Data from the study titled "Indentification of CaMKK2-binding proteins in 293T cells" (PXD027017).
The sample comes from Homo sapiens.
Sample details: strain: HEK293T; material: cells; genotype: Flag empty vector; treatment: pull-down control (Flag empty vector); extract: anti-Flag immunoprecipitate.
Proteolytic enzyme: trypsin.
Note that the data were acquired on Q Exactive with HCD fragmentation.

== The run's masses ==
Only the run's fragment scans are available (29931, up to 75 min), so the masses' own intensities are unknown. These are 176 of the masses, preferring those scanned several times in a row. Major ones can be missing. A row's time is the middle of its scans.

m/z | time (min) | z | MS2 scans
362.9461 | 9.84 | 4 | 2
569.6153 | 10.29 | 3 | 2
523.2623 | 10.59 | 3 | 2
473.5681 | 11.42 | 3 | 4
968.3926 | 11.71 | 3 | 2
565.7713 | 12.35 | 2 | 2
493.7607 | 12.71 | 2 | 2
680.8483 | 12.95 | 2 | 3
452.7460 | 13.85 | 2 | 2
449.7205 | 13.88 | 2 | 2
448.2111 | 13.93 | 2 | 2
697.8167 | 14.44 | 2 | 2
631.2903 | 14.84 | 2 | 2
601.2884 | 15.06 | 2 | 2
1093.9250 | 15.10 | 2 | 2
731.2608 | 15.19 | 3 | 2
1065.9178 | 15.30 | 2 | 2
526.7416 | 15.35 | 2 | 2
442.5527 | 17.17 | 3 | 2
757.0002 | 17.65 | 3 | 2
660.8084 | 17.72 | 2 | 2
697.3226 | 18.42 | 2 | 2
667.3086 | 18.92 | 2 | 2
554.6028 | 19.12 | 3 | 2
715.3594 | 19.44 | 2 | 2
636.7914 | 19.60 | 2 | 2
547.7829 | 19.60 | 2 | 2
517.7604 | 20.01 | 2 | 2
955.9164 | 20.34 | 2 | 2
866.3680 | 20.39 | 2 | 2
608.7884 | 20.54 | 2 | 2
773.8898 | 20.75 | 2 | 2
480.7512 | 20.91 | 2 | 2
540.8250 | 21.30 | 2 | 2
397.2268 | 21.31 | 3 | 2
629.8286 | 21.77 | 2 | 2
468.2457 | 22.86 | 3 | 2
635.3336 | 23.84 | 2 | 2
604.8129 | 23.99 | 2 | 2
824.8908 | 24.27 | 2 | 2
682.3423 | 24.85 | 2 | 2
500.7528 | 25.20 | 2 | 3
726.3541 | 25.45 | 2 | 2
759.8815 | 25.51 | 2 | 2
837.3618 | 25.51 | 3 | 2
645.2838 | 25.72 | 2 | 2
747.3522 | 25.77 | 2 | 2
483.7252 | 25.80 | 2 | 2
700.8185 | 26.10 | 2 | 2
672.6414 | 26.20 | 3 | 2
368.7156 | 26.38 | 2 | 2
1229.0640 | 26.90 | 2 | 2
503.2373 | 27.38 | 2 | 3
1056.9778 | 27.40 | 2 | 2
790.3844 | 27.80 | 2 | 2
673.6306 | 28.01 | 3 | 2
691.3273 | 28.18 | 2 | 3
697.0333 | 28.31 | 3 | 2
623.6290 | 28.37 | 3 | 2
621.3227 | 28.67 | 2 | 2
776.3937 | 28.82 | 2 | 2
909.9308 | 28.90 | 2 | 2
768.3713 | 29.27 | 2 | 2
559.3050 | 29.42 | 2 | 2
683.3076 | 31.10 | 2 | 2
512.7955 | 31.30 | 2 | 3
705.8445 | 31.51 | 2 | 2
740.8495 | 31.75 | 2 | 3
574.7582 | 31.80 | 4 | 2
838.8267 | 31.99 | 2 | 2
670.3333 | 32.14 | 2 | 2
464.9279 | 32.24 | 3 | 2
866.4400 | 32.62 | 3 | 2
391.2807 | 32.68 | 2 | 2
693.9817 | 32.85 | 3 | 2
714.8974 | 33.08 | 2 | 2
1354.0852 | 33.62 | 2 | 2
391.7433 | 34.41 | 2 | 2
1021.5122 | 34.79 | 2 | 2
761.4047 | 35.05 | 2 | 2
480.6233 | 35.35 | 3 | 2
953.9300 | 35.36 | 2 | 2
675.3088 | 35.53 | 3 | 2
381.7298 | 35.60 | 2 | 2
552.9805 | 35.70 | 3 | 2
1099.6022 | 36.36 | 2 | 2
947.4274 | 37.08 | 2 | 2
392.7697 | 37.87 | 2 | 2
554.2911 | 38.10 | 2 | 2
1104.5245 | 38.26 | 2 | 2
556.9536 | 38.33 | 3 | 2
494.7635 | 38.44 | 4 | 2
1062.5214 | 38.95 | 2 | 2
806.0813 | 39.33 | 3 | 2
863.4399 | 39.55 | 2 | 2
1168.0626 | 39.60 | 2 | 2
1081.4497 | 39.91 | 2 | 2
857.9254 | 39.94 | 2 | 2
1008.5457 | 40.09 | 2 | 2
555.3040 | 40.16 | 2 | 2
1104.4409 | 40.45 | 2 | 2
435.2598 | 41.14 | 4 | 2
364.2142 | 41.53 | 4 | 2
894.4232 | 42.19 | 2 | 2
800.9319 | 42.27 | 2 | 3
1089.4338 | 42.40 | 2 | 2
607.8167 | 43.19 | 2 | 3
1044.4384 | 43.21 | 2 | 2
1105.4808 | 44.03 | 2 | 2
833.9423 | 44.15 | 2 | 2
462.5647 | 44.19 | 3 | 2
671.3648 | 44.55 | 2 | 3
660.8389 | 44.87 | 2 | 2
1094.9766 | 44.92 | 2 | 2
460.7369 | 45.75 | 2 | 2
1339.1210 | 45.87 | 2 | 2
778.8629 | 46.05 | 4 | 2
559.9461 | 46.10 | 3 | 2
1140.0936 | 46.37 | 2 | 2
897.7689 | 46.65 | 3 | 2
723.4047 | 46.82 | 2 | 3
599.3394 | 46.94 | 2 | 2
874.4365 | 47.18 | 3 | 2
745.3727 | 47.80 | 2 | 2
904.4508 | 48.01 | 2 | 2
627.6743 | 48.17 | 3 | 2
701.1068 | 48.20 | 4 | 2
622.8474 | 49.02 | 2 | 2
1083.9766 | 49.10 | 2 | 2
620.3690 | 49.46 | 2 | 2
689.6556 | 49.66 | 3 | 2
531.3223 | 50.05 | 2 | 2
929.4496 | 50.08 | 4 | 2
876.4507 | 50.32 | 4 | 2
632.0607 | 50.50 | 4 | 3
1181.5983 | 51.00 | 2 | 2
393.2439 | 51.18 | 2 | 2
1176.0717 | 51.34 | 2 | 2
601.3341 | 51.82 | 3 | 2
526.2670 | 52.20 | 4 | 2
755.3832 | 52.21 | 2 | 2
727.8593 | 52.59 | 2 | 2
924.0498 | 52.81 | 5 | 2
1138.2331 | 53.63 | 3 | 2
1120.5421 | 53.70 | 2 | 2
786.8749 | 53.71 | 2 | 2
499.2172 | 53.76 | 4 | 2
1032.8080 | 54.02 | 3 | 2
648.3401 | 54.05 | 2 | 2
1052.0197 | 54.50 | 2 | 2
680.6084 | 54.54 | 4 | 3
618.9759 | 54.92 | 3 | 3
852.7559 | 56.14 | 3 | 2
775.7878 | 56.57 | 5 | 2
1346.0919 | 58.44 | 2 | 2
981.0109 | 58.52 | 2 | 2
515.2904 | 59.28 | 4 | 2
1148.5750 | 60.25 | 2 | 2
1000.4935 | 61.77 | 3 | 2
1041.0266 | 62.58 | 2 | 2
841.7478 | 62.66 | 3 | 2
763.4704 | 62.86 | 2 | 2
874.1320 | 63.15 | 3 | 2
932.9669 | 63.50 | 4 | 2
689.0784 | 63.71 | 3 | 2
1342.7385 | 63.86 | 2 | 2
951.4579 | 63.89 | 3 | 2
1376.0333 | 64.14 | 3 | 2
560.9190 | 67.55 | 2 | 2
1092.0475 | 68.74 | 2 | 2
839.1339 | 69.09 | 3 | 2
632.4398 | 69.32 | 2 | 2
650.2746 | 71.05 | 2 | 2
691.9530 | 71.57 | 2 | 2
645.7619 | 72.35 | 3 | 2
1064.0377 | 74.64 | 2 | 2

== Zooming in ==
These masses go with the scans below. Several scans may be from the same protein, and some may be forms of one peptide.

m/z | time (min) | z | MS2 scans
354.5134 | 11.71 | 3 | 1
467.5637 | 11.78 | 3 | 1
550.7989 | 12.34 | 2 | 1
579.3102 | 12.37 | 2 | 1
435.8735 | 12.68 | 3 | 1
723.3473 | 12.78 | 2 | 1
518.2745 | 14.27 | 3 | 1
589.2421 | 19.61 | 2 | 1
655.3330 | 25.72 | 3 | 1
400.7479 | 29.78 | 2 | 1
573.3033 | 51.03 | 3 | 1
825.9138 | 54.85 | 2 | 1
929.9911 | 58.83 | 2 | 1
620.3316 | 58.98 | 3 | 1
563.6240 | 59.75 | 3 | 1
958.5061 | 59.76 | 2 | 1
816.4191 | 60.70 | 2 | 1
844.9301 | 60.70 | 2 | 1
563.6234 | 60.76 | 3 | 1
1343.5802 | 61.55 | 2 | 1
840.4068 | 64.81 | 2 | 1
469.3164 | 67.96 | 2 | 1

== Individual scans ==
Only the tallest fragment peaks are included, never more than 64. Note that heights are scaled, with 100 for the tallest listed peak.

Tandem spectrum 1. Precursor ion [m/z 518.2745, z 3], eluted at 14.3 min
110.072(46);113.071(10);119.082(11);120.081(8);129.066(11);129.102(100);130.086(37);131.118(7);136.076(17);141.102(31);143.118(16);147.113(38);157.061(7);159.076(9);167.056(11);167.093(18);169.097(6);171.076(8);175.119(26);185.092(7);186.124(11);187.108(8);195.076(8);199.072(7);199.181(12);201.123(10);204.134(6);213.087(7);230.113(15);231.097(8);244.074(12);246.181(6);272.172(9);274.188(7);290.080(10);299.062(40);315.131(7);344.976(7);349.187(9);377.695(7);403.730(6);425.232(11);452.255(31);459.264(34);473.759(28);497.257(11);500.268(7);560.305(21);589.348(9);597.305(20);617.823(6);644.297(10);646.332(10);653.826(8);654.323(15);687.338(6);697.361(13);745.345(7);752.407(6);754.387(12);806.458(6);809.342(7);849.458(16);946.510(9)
Peptide: (+57.02)-KTQNDVLHAENVK 0.25 / K(+57.02)TQNDVLHAENVK 0.10
Too few site-determining ions to place the modification firmly.
Interpreted peaks (top candidate): 110.072 -> immonium H | 129.102 -> y1-H2O | 130.086 -> y1-NH3 | 147.113 -> y1 | 186.124 -> b1 | 246.181 -> y2 | 315.131 -> internal-AEN | 349.187 -> y6++ | 497.257 -> b8++ | 560.305 -> y5 | 597.305 -> b10++ | 644.297 -> b5 | 654.323 -> b11++ | 697.361 -> y6

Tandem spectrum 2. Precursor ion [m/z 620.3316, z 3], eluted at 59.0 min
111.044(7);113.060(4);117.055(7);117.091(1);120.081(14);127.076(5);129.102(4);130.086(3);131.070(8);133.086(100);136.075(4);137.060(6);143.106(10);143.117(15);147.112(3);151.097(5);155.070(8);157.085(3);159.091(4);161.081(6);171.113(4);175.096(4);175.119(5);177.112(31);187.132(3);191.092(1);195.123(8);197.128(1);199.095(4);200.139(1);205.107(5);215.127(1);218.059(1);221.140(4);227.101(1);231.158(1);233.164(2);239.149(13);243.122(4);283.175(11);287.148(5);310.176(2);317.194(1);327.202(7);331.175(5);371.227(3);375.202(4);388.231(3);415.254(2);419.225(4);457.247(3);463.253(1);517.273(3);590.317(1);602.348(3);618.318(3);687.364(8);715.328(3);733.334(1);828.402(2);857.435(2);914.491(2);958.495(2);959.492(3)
Peptide: C(+57.02)PFGALSIVNLPSNLEK 0.90
Interpreted peaks: 120.081 -> immonium F | 129.102 -> y1-H2O | 130.086 -> y1-NH3 | 147.112 -> y1 | 195.123 -> y3++ | 287.148 -> y5-NH3++ | 371.227 -> y3-H2O | 590.317 -> y5 | 687.364 -> y6 | 715.328 -> b7-H2O | 733.334 -> b7 | 828.402 -> b8-H2O | 914.491 -> y8

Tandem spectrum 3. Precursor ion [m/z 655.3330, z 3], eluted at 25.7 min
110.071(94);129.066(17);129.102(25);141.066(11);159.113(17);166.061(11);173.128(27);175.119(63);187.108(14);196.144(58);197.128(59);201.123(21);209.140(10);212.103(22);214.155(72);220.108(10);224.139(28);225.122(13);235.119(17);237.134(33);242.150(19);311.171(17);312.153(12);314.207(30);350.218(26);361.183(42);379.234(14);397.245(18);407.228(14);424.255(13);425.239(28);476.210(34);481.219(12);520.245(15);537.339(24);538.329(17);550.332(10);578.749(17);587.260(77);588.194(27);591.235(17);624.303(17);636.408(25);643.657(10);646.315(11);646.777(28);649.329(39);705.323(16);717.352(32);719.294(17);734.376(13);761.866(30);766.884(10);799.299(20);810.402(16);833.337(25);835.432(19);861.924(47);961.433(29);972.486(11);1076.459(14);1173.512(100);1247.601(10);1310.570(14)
Peptide: QLSILVHPDKNQDDADR 0.99
Interpreted peaks: 110.071 -> immonium H | 173.128 -> internal-LS-CO | 175.119 -> y1 | 201.123 -> internal-LS | 209.140 -> internal-VH-CO | 214.155 -> a2 | 224.139 -> b2-H2O | 225.122 -> b2-NH3 | 235.119 -> internal-HP | 237.134 -> internal-VH | 242.150 -> b2 | 311.171 -> b3-H2O | 312.153 -> b3-NH3 | 314.207 -> internal-LSI | 350.218 -> internal-LVH | 361.183 -> y3 | 424.255 -> b4-H2O | 425.239 -> b4-NH3 | 476.210 -> y4 | 481.219 -> y8++ | 537.339 -> b5-H2O | 578.749 -> y10-NH3++ | 587.260 -> y10++ | 591.235 -> y5 | 636.408 -> b6-H2O | 649.329 -> precursor-H2O+++ | 705.323 -> y12++ | 719.294 -> y6 | 761.866 -> y13++ | 833.337 -> y7 | 861.924 -> y15++ | 961.433 -> y8 | 1076.459 -> y9 | 1173.512 -> y10 | 1310.570 -> y11

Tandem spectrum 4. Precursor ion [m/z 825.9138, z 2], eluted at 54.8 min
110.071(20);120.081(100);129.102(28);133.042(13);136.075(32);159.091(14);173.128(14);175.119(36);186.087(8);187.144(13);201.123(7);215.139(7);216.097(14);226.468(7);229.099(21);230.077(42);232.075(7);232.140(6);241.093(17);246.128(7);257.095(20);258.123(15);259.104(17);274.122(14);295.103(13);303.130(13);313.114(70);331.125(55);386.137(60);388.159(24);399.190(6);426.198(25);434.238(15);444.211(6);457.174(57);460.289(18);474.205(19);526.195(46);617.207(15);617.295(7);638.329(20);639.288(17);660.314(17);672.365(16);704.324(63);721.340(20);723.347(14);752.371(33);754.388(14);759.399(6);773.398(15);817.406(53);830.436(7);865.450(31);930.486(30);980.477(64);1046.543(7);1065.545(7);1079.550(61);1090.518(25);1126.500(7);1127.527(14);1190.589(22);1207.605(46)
Peptide: DNTLQVDINGFTTGR 0.90
Interpreted peaks: 120.081 -> immonium F | 175.119 -> y1 | 187.144 -> internal-TL-CO | 215.139 -> internal-TL | 216.097 -> internal-NT | 230.077 -> b2 | 232.140 -> y2 | 303.130 -> a3 | 313.114 -> b3-H2O | 331.125 -> b3 | 426.198 -> b4-H2O | 434.238 -> y4 | 444.211 -> b4 | 638.329 -> y6 | 752.371 -> y7 | 759.399 -> y14-H2O++ | 817.406 -> precursor-NH3++ | 865.450 -> y8 | 980.477 -> y9 | 1079.550 -> y10 | 1190.589 -> y11-NH3 | 1207.605 -> y11

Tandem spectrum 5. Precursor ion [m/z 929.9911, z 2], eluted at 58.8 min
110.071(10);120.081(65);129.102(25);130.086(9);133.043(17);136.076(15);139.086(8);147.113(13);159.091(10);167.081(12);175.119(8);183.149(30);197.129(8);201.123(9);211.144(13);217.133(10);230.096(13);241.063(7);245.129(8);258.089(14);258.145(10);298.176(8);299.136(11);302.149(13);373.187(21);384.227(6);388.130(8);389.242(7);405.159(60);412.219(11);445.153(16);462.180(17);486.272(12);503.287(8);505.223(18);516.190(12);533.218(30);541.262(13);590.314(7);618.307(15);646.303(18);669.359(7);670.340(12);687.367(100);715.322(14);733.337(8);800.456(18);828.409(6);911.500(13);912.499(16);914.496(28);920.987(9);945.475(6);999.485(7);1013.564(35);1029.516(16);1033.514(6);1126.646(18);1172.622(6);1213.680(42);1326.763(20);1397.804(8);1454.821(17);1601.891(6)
Same neutral mass as scan 2, in a different charge state and at about the same time. Recurring here: scan 2's b7, y1, y5, y6 and y8.
Peptide: C(+57.02)PFGALSIVNLPSNLEK 0.99
Interpreted peaks: 120.081 -> immonium F | 129.102 -> y1-H2O | 130.086 -> y1-NH3 | 133.043 -> a1 | 147.113 -> y1 | 183.149 -> internal-LP-CO | 201.123 -> internal-LS | 211.144 -> internal-LP | 217.133 -> internal-PF-CO | 230.096 -> a2 | 245.129 -> internal-PF | 258.089 -> b2 | 258.145 -> y2-H2O | 298.176 -> internal-LPS | 299.136 -> internal-PSN | 302.149 -> internal-PFG | 373.187 -> internal-PFGA | 389.242 -> y3 | 405.159 -> b3 | 412.219 -> internal-NLPS | 462.180 -> b4 | 486.272 -> internal-PFGAL | 503.287 -> y4 | 505.223 -> a5 | 533.218 -> b5 | 541.262 -> internal-PSNLE | 590.314 -> y5 | 618.307 -> a6 | 646.303 -> b6 | 669.359 -> y6-H2O | 670.340 -> y6-NH3 | 687.367 -> y6 | 715.322 -> b7-H2O | 733.337 -> b7 | 800.456 -> y7 | 828.409 -> b8-H2O | 914.496 -> y8 | 920.987 -> precursor-H2O++ | 1013.564 -> y9 | 1126.646 -> y10 | 1172.622 -> b11 | 1213.680 -> y11 | 1326.763 -> y12 | 1397.804 -> y13 | 1454.821 -> y14 | 1601.891 -> y15

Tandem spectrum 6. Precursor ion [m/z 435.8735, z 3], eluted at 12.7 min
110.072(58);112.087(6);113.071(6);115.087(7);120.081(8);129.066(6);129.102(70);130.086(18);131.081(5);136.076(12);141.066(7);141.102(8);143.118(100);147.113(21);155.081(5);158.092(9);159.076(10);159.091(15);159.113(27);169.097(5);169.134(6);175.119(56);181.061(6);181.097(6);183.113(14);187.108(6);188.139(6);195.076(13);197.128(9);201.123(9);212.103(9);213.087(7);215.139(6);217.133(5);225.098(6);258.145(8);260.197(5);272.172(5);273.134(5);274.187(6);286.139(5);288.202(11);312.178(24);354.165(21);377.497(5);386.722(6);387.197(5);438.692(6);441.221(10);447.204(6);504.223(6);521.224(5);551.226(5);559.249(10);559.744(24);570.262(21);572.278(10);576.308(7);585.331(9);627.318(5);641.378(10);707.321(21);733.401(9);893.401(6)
Peptide: (+57.02)-IQNWHEEHR 0.75
Interpreted peaks: 110.072 -> immonium H | 112.087 -> immonium R-NH3 | 143.118 -> a1 | 158.092 -> y1-NH3 | 159.091 -> immonium W | 175.119 -> y1 | 312.178 -> y2 | 354.165 -> y5++ | 438.692 -> y6-NH3++ | 441.221 -> y3 | 447.204 -> y6++ | 504.223 -> y7++ | 559.249 -> y8-H2O++ | 559.744 -> y8-NH3++ | 570.262 -> y4 | 707.321 -> y5 | 893.401 -> y6

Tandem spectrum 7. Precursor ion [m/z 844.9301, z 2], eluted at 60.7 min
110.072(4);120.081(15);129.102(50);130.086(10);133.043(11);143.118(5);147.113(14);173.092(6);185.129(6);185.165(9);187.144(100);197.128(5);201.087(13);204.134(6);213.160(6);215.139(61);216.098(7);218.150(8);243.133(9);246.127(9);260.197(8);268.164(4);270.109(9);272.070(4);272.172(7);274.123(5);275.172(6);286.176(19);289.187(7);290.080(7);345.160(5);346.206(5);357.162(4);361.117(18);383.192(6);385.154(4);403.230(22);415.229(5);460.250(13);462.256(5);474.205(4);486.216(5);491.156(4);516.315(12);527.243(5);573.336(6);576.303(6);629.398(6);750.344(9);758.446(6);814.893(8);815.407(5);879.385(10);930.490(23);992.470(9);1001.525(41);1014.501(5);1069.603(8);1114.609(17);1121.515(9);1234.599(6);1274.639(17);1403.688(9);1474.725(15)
Peptide: TIAEC(+57.02)LAD(+57.02)ELINAAK 0.85 / TIAEC(+57.02)LADE(+57.02)LINAAK 0.05
Too few site-determining ions to place the modification firmly.
Interpreted peaks (top candidate): 129.102 -> y1-H2O | 130.086 -> y1-NH3 | 133.043 -> immonium C(cam) | 147.113 -> y1 | 173.092 -> internal-AE-CO | 185.129 -> internal-IA | 187.144 -> a2 | 197.128 -> b2-H2O | 201.087 -> internal-AE | 215.139 -> b2 | 218.150 -> y2 | 243.133 -> internal-EL | 246.127 -> internal-C(+57.02)L-CO | 268.164 -> b3-H2O | 272.070 -> internal-EC(+57.02)-H2O | 274.123 -> internal-C(+57.02)L | 286.176 -> b3 | 289.187 -> y3 | 290.080 -> internal-EC(+57.02) | 345.160 -> internal-C(+57.02)LA | 361.117 -> internal-AEC(+57.02) | 403.230 -> y4 | 474.205 -> internal-IAEC(+57.02) | 486.216 -> internal-LAD(+57.02)E | 516.315 -> y5 | 629.398 -> y6 | 758.446 -> y7 | 930.490 -> y8 | 1001.525 -> y9 | 1114.609 -> y10 | 1274.639 -> y11 | 1403.688 -> y12 | 1474.725 -> y13

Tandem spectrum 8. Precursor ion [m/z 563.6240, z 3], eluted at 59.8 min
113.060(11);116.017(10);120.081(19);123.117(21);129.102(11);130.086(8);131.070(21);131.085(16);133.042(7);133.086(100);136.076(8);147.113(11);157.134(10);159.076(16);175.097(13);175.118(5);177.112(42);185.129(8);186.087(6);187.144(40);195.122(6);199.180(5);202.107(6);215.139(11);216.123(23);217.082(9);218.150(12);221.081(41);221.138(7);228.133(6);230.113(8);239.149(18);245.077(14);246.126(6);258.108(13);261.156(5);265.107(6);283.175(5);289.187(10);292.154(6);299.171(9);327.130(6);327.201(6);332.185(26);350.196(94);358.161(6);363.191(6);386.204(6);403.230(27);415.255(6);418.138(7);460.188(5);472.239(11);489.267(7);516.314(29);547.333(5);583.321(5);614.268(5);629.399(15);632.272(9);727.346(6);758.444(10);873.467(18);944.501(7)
The same neutral mass as scan 7, in a different charge state. A modification may sit on another residue here, which would move the fragments between the two sites. Shared peaks include that scan's y1, y2, y3, y4, y5, y6 and y7.
Peptide: (+57.02)-TIAEC(+57.02)LADELINAAK 0.55 / TIAE(+57.02)C(+57.02)LADELINAAK 0.20
Too few site-determining ions to place the modification firmly.
Interpreted peaks (top candidate): 129.102 -> y1-H2O | 130.086 -> y1-NH3 | 133.042 -> immonium C(cam) | 147.113 -> y1 | 159.076 -> b1 | 218.150 -> y2 | 289.187 -> y3 | 299.171 -> internal-INA | 358.161 -> internal-DEL | 386.204 -> y4-NH3 | 403.230 -> y4 | 460.188 -> internal-C(+57.02)LAD | 472.239 -> b4 | 516.314 -> y5 | 629.399 -> y6 | 632.272 -> b5 | 727.346 -> b6-H2O | 758.444 -> y7 | 873.467 -> y8 | 944.501 -> y9

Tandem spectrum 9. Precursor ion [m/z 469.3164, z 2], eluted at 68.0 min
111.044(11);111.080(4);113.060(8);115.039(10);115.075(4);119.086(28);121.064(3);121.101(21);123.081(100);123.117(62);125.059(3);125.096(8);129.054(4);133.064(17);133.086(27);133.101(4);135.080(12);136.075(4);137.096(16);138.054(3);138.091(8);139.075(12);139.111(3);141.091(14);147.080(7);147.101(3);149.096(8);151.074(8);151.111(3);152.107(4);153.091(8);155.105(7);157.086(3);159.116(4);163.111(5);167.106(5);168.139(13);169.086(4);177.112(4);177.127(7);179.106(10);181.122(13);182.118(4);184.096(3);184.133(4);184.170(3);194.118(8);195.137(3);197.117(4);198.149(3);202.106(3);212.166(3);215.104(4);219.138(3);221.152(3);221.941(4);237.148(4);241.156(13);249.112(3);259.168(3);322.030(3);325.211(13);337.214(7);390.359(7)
Peptide: no peptide assigned

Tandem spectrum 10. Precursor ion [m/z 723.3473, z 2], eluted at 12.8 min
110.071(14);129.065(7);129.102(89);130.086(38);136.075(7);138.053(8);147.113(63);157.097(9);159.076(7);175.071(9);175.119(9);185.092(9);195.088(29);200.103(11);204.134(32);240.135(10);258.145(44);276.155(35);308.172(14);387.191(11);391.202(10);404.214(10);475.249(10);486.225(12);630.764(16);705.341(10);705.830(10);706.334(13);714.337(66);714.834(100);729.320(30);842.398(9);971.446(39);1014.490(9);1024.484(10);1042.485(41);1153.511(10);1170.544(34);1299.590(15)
Peptide: (+57.02)-QREEEIEAQEK 0.40 / QREEE(+57.02)IEAQEK 0.10 / QREE(+57.02)EIEAQEK 0.10 / QRE(+57.02)EEIEAQEK 0.10
Too few site-determining ions to place the modification firmly.
Interpreted peaks (top candidate): 129.102 -> y1-H2O | 130.086 -> y1-NH3 | 147.113 -> y1 | 200.103 -> internal-AQ | 258.145 -> y2-H2O | 276.155 -> y2 | 387.191 -> y3-NH3 | 404.214 -> y3 | 475.249 -> y4 | 486.225 -> b7++ | 714.337 -> precursor-H2O++ | 714.834 -> precursor-NH3++ | 729.320 -> b5 | 842.398 -> b6 | 971.446 -> b7 | 1014.490 -> a8 | 1024.484 -> b8-H2O | 1042.485 -> b8 | 1153.511 -> b9-NH3 | 1170.544 -> b9 | 1299.590 -> b10

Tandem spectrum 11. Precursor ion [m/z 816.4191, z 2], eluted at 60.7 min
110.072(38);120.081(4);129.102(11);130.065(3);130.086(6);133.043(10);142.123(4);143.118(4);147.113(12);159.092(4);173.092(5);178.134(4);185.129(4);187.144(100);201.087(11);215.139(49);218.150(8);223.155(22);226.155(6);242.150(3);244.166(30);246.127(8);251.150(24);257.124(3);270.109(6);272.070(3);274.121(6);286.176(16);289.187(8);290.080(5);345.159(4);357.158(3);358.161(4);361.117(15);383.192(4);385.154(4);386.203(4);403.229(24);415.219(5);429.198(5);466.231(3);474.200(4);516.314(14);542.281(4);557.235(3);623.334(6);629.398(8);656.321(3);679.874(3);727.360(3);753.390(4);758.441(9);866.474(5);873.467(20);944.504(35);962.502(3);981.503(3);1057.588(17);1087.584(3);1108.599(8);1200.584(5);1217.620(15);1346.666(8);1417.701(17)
Compared with scan 7, this peptide measures about 57.02 Da lighter. Recurring here: scan 7's b3, y1, y2, y3, y4, y5, y6 and y7. Shifted by that mass: that scan's y8 to 873.467, y9 to 944.504, y10 to 1057.588, y11 to 1217.620, y12 to 1346.666.
Peptide: TIAEC(+57.02)LADELINAAK 0.99
Interpreted peaks: 129.102 -> y1-H2O | 130.086 -> y1-NH3 | 133.043 -> immonium C(cam) | 147.113 -> y1 | 173.092 -> internal-AE-CO | 185.129 -> internal-IA | 187.144 -> a2 | 201.087 -> internal-AE | 215.139 -> b2 | 218.150 -> y2 | 246.127 -> internal-C(+57.02)L-CO | 257.124 -> internal-NAA | 272.070 -> internal-EC(+57.02)-H2O | 274.121 -> internal-C(+57.02)L | 286.176 -> b3 | 289.187 -> y3 | 290.080 -> internal-EC(+57.02) | 345.159 -> internal-C(+57.02)LA | 358.161 -> internal-DEL | 361.117 -> internal-AEC(+57.02) | 386.203 -> y4-NH3 | 403.229 -> y4 | 415.219 -> b4 | 429.198 -> internal-LADE | 474.200 -> internal-IAEC(+57.02) | 516.314 -> y5 | 557.235 -> b5-H2O | 629.398 -> y6 | 758.441 -> y7 | 873.467 -> y8 | 944.504 -> y9 | 1057.588 -> y10 | 1200.584 -> y11-NH3 | 1217.620 -> y11 | 1346.666 -> y12 | 1417.701 -> y13
Likely also present: HLSQSSLLLEHLLSSWEQIPK, 3+, precursor 815.78. Ions: 244.166 -> y2 | 251.150 -> b2 | 753.390 -> b7 | 866.474 -> b8 | 1087.584 -> y9 | 1108.599 -> b10

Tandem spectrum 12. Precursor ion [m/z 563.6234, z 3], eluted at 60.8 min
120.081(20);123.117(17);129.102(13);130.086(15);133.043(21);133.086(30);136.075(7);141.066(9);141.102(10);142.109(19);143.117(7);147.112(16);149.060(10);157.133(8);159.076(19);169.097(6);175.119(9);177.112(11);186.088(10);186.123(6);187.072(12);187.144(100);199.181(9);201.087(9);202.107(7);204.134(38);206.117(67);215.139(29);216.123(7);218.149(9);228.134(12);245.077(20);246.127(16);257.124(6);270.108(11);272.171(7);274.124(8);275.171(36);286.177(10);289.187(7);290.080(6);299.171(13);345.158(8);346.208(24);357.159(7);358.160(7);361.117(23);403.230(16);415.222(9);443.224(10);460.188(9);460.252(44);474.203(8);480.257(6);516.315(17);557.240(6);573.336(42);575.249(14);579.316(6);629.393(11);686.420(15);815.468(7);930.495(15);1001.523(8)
Peptide: unidentified

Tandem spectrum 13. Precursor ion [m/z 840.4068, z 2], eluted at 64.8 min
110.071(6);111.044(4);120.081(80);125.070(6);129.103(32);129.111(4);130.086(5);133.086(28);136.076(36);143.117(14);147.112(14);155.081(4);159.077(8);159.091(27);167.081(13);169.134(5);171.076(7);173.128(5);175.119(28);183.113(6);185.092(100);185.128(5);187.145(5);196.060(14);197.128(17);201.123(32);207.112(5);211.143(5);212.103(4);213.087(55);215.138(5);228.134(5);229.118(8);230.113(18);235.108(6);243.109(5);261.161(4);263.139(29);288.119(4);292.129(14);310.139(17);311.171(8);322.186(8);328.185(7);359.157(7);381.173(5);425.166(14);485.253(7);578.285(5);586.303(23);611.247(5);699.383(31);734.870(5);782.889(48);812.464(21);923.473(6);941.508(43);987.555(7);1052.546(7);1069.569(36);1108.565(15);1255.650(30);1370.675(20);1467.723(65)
Peptide: DPPDWQEILTYFR 0.99
Interpreted peaks: 120.081 -> immonium F | 136.076 -> immonium Y | 159.091 -> immonium W | 175.119 -> y1 | 185.092 -> a2 | 187.145 -> internal-LT-CO | 197.128 -> internal-LT-H2O | 213.087 -> b2 | 215.138 -> internal-LT | 292.129 -> b3-H2O | 310.139 -> b3 | 322.186 -> y2 | 425.166 -> b4 | 485.253 -> y3 | 586.303 -> y4 | 611.247 -> b5 | 699.383 -> y5 | 782.889 -> y12++ | 812.464 -> y6 | 941.508 -> y7 | 1052.546 -> y8-NH3 | 1069.569 -> y8 | 1255.650 -> y9 | 1370.675 -> y10 | 1467.723 -> y11

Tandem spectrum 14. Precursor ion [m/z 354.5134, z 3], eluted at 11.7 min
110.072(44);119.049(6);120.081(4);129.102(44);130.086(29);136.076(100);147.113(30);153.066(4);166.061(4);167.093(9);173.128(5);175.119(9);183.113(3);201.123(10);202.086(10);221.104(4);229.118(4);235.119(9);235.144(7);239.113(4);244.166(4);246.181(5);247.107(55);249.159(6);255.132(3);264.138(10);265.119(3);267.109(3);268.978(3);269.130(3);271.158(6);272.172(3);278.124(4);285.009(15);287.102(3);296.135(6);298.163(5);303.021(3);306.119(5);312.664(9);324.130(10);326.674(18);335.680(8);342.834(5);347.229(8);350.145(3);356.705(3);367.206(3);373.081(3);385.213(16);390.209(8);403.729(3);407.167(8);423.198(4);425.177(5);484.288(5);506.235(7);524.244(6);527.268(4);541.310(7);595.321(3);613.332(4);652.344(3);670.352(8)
Peptide: EYVEH(+57.02)TVK 0.70
Interpreted peaks: 110.072 -> immonium H | 129.102 -> y1-H2O | 130.086 -> y1-NH3 | 136.076 -> immonium Y | 147.113 -> y1 | 173.128 -> internal-TV-CO | 183.113 -> internal-TV-H2O | 201.123 -> internal-TV | 229.118 -> internal-VE | 246.181 -> y2 | 265.119 -> a2 | 271.158 -> y4++ | 278.124 -> internal-H(+57.02)T-H2O | 296.135 -> internal-H(+57.02)T | 306.119 -> internal-EH(+57.02)-H2O | 324.130 -> internal-EH(+57.02) | 326.674 -> y5-H2O++ | 335.680 -> y5++ | 347.229 -> y3 | 385.213 -> y6++ | 407.167 -> internal-EH(+57.02)T-H2O | 423.198 -> internal-VEH(+57.02) | 425.177 -> internal-EH(+57.02)T | 524.244 -> internal-VEH(+57.02)T | 541.310 -> y4 | 652.344 -> y5-H2O | 670.352 -> y5

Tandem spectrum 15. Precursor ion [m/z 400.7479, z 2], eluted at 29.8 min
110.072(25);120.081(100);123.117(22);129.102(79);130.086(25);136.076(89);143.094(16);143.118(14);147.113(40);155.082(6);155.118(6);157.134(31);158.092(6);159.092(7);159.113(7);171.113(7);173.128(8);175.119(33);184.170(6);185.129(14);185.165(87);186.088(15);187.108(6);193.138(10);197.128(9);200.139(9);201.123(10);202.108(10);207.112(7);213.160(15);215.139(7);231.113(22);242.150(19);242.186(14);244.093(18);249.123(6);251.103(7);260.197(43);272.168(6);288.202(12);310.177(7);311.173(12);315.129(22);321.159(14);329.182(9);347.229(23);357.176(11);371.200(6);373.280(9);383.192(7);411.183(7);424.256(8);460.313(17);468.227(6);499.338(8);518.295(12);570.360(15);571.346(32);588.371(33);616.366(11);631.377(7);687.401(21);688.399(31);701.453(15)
Peptide: IANELKL 0.30
Interpreted peaks: 157.134 -> a2 | 185.129 -> b2 | 242.186 -> y2-H2O | 260.197 -> y2 | 373.280 -> y3 | 411.183 -> b4-NH3 | 616.366 -> y5 | 687.401 -> y6

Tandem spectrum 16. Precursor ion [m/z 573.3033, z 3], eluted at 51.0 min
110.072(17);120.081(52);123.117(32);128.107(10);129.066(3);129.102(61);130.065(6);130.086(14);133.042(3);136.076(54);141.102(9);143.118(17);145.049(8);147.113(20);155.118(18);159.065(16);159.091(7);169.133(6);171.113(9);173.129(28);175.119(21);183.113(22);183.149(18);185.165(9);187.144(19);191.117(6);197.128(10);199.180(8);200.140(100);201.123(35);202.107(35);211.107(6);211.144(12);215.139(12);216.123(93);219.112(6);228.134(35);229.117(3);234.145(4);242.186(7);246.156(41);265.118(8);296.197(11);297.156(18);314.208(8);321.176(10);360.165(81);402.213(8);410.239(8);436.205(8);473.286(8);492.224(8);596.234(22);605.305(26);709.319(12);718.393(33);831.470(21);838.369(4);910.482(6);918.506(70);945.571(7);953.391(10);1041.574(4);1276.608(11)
Peptide: VTLKPILDEIC(+57.02)DSSK 0.90
Interpreted peaks: 129.102 -> y1-H2O | 130.086 -> y1-NH3 | 133.042 -> immonium C(cam) | 147.113 -> y1 | 173.129 -> a2 | 183.113 -> b2-H2O | 201.123 -> b2 | 234.145 -> y2 | 296.197 -> b3-H2O | 314.208 -> b3 | 321.176 -> y3 | 436.205 -> y4 | 596.234 -> y5 | 709.319 -> y6 | 838.369 -> y7 | 953.391 -> y8 | 1276.608 -> y11

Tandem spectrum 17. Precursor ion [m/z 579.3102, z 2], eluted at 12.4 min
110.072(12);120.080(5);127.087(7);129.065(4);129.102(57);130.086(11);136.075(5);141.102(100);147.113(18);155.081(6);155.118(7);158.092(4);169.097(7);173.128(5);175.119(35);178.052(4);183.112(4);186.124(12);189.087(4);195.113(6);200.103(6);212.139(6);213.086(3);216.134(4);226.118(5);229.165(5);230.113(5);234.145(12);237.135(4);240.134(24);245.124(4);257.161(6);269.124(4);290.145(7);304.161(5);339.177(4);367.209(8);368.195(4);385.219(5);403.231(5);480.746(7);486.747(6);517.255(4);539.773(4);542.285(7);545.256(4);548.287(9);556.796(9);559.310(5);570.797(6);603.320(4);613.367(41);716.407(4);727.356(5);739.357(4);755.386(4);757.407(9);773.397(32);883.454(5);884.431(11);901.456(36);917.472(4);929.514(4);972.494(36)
Peptide: (+57.02)-KAQC(+57.02)PIVER 0.65 / K(+57.02)AQC(+57.02)PIVER 0.25
Too few site-determining ions to place the modification firmly.
Interpreted peaks (top candidate): 158.092 -> y1-NH3 | 175.119 -> y1 | 186.124 -> b1 | 200.103 -> internal-AQ | 229.165 -> a2 | 240.134 -> b2-NH3 | 257.161 -> b2 | 304.161 -> y2 | 367.209 -> b3-H2O | 368.195 -> b3-NH3 | 385.219 -> b3 | 403.231 -> y3 | 486.747 -> y8++ | 570.797 -> precursor-NH3++ | 613.367 -> y5 | 755.386 -> b6 | 773.397 -> y6 | 884.431 -> y7-NH3 | 901.456 -> y7 | 972.494 -> y8

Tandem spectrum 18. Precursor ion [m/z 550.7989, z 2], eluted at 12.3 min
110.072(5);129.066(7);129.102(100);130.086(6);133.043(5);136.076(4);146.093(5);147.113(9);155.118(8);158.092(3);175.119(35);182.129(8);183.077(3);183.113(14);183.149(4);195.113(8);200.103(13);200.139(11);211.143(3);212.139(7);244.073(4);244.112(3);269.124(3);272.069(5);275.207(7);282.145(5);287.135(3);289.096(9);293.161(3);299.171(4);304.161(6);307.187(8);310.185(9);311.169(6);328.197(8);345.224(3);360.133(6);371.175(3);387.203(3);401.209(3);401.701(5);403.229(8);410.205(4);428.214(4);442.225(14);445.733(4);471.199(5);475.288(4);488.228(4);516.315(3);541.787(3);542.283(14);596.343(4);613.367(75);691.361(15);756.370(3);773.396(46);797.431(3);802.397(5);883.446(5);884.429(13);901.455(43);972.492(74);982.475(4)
Peptide: KAQC(+57.02)PIVER 0.99
Interpreted peaks: 133.043 -> immonium C(cam) | 158.092 -> y1-NH3 | 175.119 -> y1 | 182.129 -> b2-H2O | 183.113 -> b2-NH3 | 183.149 -> internal-PI-CO | 200.103 -> internal-AQ | 200.139 -> b2 | 211.143 -> internal-PI | 287.135 -> y2-NH3 | 289.096 -> internal-QC(+57.02) | 304.161 -> y2 | 307.187 -> y5++ | 310.185 -> b3-H2O | 311.169 -> b3-NH3 | 328.197 -> b3 | 360.133 -> internal-AQC(+57.02) | 371.175 -> internal-C(+57.02)PI | 387.203 -> y6++ | 403.229 -> y3 | 442.225 -> y7-H2O++ | 471.199 -> b4-NH3 | 488.228 -> b4 | 516.315 -> y4 | 541.787 -> precursor-H2O++ | 542.283 -> precursor-NH3++ | 596.343 -> y5-NH3 | 613.367 -> y5 | 756.370 -> y6-NH3 | 773.396 -> y6 | 797.431 -> b7 | 883.446 -> y7-H2O | 884.429 -> y7-NH3 | 901.455 -> y7 | 972.492 -> y8

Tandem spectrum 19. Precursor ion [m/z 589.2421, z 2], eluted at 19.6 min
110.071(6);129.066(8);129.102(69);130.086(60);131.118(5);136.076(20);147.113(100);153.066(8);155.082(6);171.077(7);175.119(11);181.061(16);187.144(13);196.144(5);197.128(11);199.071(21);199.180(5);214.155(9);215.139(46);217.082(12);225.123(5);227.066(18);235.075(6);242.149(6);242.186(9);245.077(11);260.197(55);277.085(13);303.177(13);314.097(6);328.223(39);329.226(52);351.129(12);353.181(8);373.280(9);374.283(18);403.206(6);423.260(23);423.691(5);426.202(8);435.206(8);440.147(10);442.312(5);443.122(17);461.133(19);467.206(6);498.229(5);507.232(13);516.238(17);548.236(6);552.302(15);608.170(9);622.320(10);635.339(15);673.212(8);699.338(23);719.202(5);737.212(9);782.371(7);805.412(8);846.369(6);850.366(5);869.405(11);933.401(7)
Peptide: EDSM(+15.99)M(+15.99)EYLK 0.99
Interpreted peaks: 129.102 -> y1-H2O | 130.086 -> y1-NH3 | 136.076 -> immonium Y | 147.113 -> y1 | 217.082 -> a2 | 227.066 -> b2-H2O | 235.075 -> internal-SM(+15.99) | 242.186 -> y2-H2O | 245.077 -> b2 | 260.197 -> y2 | 277.085 -> internal-M(+15.99)E | 314.097 -> b3-H2O | 423.260 -> y3 | 423.691 -> y6++ | 435.206 -> y7-CH4SO++ | 440.147 -> internal-M(+15.99)EY | 461.133 -> b4-H2O | 467.206 -> y7++ | 552.302 -> y4 | 608.170 -> b5-H2O | 635.339 -> y5-CH4SO | 699.338 -> y5 | 737.212 -> b6-H2O | 782.371 -> y6-CH4SO | 846.369 -> y6 | 869.405 -> y7-CH4SO | 933.401 -> y7

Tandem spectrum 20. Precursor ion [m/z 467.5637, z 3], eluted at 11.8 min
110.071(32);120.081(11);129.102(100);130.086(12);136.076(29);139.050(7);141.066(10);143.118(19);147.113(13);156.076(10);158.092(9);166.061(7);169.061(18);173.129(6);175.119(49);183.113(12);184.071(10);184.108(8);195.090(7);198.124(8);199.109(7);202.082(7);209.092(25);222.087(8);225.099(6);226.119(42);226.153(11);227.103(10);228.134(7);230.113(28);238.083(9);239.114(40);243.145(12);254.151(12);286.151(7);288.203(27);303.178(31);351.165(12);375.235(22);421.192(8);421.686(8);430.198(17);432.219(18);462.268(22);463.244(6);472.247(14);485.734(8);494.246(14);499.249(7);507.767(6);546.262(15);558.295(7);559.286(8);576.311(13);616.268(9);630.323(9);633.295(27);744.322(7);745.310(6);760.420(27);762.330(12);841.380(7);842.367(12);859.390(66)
Peptide: EGLNKPESNEQR 0.99
Interpreted peaks: 158.092 -> y1-NH3 | 169.061 -> b2-H2O | 175.119 -> y1 | 286.151 -> y2-NH3 | 303.178 -> y2 | 421.192 -> y7-H2O++ | 421.686 -> y7-NH3++ | 430.198 -> y7++ | 432.219 -> y3 | 485.734 -> y8-NH3++ | 494.246 -> y8++ | 546.262 -> y4 | 616.268 -> y5-NH3 | 633.295 -> y5 | 744.322 -> y6-H2O | 745.310 -> y6-NH3 | 762.330 -> y6 | 841.380 -> y7-H2O | 842.367 -> y7-NH3 | 859.390 -> y7

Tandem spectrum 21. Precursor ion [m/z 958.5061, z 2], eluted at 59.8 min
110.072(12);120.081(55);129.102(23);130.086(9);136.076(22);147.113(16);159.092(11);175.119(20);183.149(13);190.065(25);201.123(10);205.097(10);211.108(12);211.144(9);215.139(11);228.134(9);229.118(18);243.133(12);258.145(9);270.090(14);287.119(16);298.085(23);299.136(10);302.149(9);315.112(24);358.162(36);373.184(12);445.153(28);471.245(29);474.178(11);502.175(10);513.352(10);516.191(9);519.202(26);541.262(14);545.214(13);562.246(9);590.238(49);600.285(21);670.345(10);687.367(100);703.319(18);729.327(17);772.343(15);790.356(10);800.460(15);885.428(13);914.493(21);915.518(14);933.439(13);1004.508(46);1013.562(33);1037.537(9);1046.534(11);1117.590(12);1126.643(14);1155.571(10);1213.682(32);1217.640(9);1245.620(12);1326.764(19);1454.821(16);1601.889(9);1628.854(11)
Against scan 2, this peptide measures about 57.02 Da heavier. Recurring here: scan 2's y1, y6 and y8. Shifted by that mass: that scan's b7 to 790.356.
Peptide: (+57.02)-C(+57.02)PFGALSIVNLPSNLEK 0.60
Interpreted peaks: 120.081 -> immonium F | 129.102 -> y1-H2O | 130.086 -> y1-NH3 | 147.113 -> y1 | 183.149 -> internal-LP-CO | 190.065 -> a1 | 201.123 -> internal-LS | 205.097 -> internal-FG | 211.144 -> internal-LP | 215.139 -> internal-LE-CO | 228.134 -> internal-NL | 243.133 -> internal-LE | 258.145 -> y2-H2O | 287.119 -> a2 | 299.136 -> internal-PSN | 302.149 -> internal-PFG | 315.112 -> b2 | 373.184 -> internal-PFGA | 519.202 -> b4 | 541.262 -> internal-PSNLE | 562.246 -> a5 | 590.238 -> b5 | 670.345 -> y6-NH3 | 687.367 -> y6 | 703.319 -> b6 | 772.343 -> b7-H2O | 790.356 -> b7 | 885.428 -> b8-H2O | 914.493 -> y8 | 1013.562 -> y9 | 1126.643 -> y10 | 1213.682 -> y11 | 1326.764 -> y12 | 1454.821 -> y14 | 1601.889 -> y15

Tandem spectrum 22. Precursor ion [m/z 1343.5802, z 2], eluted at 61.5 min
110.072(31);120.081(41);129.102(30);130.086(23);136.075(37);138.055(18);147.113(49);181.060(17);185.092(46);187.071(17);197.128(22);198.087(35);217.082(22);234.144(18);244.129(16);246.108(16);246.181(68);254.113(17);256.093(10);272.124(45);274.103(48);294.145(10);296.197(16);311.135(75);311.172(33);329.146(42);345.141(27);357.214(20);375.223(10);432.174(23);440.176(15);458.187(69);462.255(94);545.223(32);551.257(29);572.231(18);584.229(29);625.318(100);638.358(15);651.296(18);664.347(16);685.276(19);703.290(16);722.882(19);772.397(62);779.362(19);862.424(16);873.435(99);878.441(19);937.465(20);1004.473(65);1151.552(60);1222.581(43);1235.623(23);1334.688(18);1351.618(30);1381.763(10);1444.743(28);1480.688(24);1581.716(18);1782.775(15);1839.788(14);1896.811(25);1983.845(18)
Peptide: (+42.01)-AASGESGTSGGGGSTEEAFMTFYSEVK 0.99
Interpreted peaks: 120.081 -> immonium F | 129.102 -> y1-H2O | 130.086 -> y1-NH3 | 136.075 -> immonium Y | 147.113 -> y1 | 185.092 -> b2 | 187.071 -> internal-GE | 217.082 -> internal-ES | 244.129 -> a3 | 246.108 -> internal-SGT | 246.181 -> y2 | 254.113 -> b3-H2O | 256.093 -> internal-SGE-H2O | 272.124 -> b3 | 274.103 -> internal-SGE | 311.135 -> b4-H2O | 329.146 -> b4 | 345.141 -> internal-ASGE | 357.214 -> y3-H2O | 375.223 -> y3 | 440.176 -> b5-H2O | 458.187 -> b5 | 462.255 -> y4 | 545.223 -> b6 | 584.229 -> b7-H2O | 625.318 -> y5 | 685.276 -> b8-H2O | 703.290 -> b8 | 772.397 -> y6 | 873.435 -> y7 | 1004.473 -> y8 | 1151.552 -> y9 | 1222.581 -> y10 | 1351.618 -> y11 | 1581.716 -> y13 | 1782.775 -> y16 | 1839.788 -> y17 | 1896.811 -> y18 | 1983.845 -> y19

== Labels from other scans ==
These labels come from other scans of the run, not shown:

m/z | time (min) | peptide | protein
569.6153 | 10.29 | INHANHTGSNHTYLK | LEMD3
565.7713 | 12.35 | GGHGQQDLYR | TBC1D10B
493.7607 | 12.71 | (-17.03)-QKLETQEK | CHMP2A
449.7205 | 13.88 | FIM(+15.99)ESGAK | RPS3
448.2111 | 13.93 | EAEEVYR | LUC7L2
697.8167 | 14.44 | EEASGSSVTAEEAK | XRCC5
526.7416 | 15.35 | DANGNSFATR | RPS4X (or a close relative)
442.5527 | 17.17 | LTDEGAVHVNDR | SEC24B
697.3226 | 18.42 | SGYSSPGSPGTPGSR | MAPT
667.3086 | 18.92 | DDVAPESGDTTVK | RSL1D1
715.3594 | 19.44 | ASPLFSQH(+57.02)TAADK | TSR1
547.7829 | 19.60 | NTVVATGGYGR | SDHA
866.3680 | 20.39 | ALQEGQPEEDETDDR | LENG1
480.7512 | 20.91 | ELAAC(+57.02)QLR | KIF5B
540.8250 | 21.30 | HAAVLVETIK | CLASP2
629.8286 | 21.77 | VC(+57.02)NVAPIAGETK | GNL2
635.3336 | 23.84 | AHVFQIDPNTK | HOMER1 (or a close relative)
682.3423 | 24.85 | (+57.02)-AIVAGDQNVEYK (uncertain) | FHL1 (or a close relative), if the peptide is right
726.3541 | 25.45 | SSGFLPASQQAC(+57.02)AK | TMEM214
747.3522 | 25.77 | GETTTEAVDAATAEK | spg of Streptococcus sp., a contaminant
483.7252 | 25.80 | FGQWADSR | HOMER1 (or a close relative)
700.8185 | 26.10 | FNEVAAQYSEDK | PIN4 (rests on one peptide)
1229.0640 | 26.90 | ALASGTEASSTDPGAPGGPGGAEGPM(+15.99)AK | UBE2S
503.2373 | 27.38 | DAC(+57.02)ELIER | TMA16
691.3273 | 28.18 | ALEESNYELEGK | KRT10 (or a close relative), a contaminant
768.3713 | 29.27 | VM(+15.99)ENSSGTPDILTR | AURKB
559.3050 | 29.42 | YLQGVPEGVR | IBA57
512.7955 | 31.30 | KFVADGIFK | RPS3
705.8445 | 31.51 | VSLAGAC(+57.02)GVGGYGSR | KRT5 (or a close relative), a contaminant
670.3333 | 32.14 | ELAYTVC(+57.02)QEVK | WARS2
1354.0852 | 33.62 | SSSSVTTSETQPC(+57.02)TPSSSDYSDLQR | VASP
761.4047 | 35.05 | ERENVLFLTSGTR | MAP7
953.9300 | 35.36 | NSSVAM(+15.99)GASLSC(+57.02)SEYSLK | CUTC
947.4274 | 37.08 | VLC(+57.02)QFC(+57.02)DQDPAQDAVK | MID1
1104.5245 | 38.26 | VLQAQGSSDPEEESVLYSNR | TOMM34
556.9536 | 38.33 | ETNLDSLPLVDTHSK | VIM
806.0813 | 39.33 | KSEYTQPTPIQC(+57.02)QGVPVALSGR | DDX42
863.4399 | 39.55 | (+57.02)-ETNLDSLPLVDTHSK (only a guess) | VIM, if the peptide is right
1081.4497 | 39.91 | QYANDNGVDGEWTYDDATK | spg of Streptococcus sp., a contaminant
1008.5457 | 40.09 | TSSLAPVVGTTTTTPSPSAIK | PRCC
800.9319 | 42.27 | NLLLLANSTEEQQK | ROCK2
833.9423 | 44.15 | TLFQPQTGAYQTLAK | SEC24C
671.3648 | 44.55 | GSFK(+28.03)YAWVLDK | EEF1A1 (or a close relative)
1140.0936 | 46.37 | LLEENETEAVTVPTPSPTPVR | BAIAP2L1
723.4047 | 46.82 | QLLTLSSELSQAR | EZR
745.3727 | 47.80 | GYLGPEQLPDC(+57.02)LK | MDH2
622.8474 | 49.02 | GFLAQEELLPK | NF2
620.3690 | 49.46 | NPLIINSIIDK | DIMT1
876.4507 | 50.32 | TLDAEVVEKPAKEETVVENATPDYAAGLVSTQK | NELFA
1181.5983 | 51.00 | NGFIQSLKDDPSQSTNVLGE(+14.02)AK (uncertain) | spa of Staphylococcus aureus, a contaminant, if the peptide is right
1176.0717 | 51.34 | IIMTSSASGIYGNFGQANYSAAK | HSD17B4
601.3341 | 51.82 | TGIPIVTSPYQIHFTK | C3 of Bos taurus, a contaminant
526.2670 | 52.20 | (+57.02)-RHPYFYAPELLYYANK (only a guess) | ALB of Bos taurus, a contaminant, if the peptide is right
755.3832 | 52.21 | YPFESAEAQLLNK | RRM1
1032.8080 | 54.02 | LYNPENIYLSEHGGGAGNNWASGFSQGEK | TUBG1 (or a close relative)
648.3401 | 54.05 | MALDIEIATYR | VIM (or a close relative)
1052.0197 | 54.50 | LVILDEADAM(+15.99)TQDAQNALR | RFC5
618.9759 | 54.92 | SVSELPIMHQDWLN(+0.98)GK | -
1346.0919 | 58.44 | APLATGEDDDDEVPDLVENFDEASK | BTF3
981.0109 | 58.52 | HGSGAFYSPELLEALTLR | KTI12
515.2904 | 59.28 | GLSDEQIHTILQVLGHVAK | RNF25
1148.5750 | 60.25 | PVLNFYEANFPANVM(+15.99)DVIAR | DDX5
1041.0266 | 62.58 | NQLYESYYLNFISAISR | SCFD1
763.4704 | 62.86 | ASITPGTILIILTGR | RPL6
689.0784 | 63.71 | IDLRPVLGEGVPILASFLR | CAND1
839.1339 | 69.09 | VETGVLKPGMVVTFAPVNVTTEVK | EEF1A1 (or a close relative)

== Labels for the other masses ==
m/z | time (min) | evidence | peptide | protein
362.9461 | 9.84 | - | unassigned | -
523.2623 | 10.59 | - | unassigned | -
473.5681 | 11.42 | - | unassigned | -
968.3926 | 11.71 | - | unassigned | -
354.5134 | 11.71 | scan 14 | EYVEH(+57.02)TVK (uncertain) | DNAJC8, if the peptide is right
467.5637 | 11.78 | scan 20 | EGLNKPESNEQR | ACTR8
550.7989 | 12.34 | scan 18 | KAQC(+57.02)PIVER | RPS5
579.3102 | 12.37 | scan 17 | (+57.02)-KAQC(+57.02)PIVER (site uncertain) | RPS5
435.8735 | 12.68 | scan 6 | (+57.02)-IQNWHEEHR (uncertain) | RDX, if the peptide is right
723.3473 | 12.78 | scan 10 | (+57.02)-QREEEIEAQEK (only a guess) | DNAJC8, if the peptide is right
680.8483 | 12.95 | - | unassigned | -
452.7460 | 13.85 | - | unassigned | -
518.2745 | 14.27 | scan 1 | (+57.02)-KTQNDVLHAENVK (only a guess) | RDX, if the peptide is right
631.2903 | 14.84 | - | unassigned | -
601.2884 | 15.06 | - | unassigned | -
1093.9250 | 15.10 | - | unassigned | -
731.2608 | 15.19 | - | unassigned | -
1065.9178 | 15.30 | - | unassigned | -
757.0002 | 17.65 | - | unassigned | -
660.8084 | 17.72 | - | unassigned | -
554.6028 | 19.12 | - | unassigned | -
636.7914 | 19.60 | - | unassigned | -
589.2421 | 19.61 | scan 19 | EDSM(+15.99)M(+15.99)EYLK | RDX
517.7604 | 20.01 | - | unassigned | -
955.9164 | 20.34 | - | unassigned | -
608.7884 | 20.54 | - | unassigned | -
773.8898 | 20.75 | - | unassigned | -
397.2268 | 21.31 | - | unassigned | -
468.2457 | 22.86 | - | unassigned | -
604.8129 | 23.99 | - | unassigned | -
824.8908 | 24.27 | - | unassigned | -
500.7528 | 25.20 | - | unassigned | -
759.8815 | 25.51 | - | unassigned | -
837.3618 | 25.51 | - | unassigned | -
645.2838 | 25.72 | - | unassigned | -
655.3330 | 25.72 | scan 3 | QLSILVHPDKNQDDADR | DNAJC8
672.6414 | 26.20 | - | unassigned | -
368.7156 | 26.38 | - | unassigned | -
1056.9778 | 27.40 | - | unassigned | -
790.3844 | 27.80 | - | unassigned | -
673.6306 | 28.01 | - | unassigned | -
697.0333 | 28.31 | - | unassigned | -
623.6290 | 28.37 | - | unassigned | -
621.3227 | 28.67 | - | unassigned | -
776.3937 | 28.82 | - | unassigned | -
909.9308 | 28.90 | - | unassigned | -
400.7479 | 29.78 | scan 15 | IANELKL (only a guess) | MARK2 (or a close relative), if the peptide is right
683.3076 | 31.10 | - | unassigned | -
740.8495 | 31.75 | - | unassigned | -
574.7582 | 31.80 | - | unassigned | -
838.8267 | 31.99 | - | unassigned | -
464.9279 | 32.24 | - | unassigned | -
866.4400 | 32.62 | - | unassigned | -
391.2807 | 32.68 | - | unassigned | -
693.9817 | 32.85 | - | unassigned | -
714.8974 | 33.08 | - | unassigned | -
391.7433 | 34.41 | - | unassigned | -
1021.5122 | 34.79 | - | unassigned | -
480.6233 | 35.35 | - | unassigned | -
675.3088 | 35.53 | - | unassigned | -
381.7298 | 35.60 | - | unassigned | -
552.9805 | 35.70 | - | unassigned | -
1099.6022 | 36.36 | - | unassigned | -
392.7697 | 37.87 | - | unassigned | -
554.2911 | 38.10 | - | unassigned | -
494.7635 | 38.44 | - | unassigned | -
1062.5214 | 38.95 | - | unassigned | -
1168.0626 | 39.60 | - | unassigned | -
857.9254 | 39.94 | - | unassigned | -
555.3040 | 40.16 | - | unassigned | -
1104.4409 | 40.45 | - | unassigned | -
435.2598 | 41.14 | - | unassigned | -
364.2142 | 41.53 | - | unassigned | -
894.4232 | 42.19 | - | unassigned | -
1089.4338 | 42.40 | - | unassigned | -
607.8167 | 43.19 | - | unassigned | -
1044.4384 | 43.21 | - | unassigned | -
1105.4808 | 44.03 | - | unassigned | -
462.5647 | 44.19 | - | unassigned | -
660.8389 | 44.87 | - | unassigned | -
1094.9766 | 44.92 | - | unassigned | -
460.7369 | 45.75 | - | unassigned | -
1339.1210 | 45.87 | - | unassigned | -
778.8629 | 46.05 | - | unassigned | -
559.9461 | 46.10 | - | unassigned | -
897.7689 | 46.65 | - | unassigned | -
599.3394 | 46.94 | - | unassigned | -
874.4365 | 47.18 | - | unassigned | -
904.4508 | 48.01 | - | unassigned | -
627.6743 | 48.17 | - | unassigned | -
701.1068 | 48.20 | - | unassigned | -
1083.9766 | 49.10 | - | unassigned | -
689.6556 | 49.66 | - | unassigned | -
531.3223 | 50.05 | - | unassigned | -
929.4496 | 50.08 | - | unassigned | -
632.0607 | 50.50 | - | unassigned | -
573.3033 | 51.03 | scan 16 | VTLKPILDEIC(+57.02)DSSK | RASA2
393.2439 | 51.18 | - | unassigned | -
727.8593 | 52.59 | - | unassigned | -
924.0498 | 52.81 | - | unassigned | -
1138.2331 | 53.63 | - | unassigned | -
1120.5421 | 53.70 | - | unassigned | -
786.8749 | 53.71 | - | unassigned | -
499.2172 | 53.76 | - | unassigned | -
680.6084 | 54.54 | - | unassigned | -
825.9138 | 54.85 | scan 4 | DNTLQVDINGFTTGR | TGFB1
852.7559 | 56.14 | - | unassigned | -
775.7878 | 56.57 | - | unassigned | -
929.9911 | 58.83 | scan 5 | C(+57.02)PFGALSIVNLPSNLEK | ABCE1
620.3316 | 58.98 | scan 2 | C(+57.02)PFGALSIVNLPSNLEK | ABCE1
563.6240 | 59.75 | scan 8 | (+57.02)-TIAEC(+57.02)LADELINAAK (uncertain) | RPS5, if the peptide is right
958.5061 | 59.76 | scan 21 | (+57.02)-C(+57.02)PFGALSIVNLPSNLEK (uncertain) | ABCE1, if the peptide is right
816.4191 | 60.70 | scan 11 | TIAEC(+57.02)LADELINAAK | RPS5
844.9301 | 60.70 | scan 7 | TIAEC(+57.02)LAD(+57.02)ELINAAK (site uncertain) | RPS5
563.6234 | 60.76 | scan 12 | unassigned | -
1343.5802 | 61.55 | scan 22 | (+42.01)-AASGESGTSGGGGSTEEAFMTFYSEVK | DNAJC8
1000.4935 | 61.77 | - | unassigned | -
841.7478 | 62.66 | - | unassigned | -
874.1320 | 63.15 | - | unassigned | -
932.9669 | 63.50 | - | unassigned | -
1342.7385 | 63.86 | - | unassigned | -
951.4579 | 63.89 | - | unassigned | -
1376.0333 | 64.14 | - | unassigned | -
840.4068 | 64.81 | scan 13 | DPPDWQEILTYFR | ABCE1
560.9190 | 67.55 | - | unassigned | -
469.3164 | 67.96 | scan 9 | unassigned | -
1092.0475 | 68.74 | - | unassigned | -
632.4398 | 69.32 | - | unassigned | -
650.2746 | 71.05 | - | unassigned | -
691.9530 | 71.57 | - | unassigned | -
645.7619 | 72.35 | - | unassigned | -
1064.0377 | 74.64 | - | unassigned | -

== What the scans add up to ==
- Scans 2, 5 and 13: 2 peptides of ATP-binding cassette sub-family E member 1 (ABCE1, P61221). These scans cover residues 65-81 and 136-148 of its 599 residues. Scan 21 may belong here too.
- Scans 3 and 22: 2 peptides of DnaJ homolog subfamily C member 8 (DNAJC8, O75937). These scans cover residues 2-28 and 79-95 of its 253 residues. Scans 10 and 14 may belong here too.
- Scans 7, 11, 17 and 18: 2 peptides of Small ribosomal subunit protein uS7 (RPS5, P46782). These scans cover residues 63-71 and 168-182 of its 204 residues. Scan 8 may belong here too.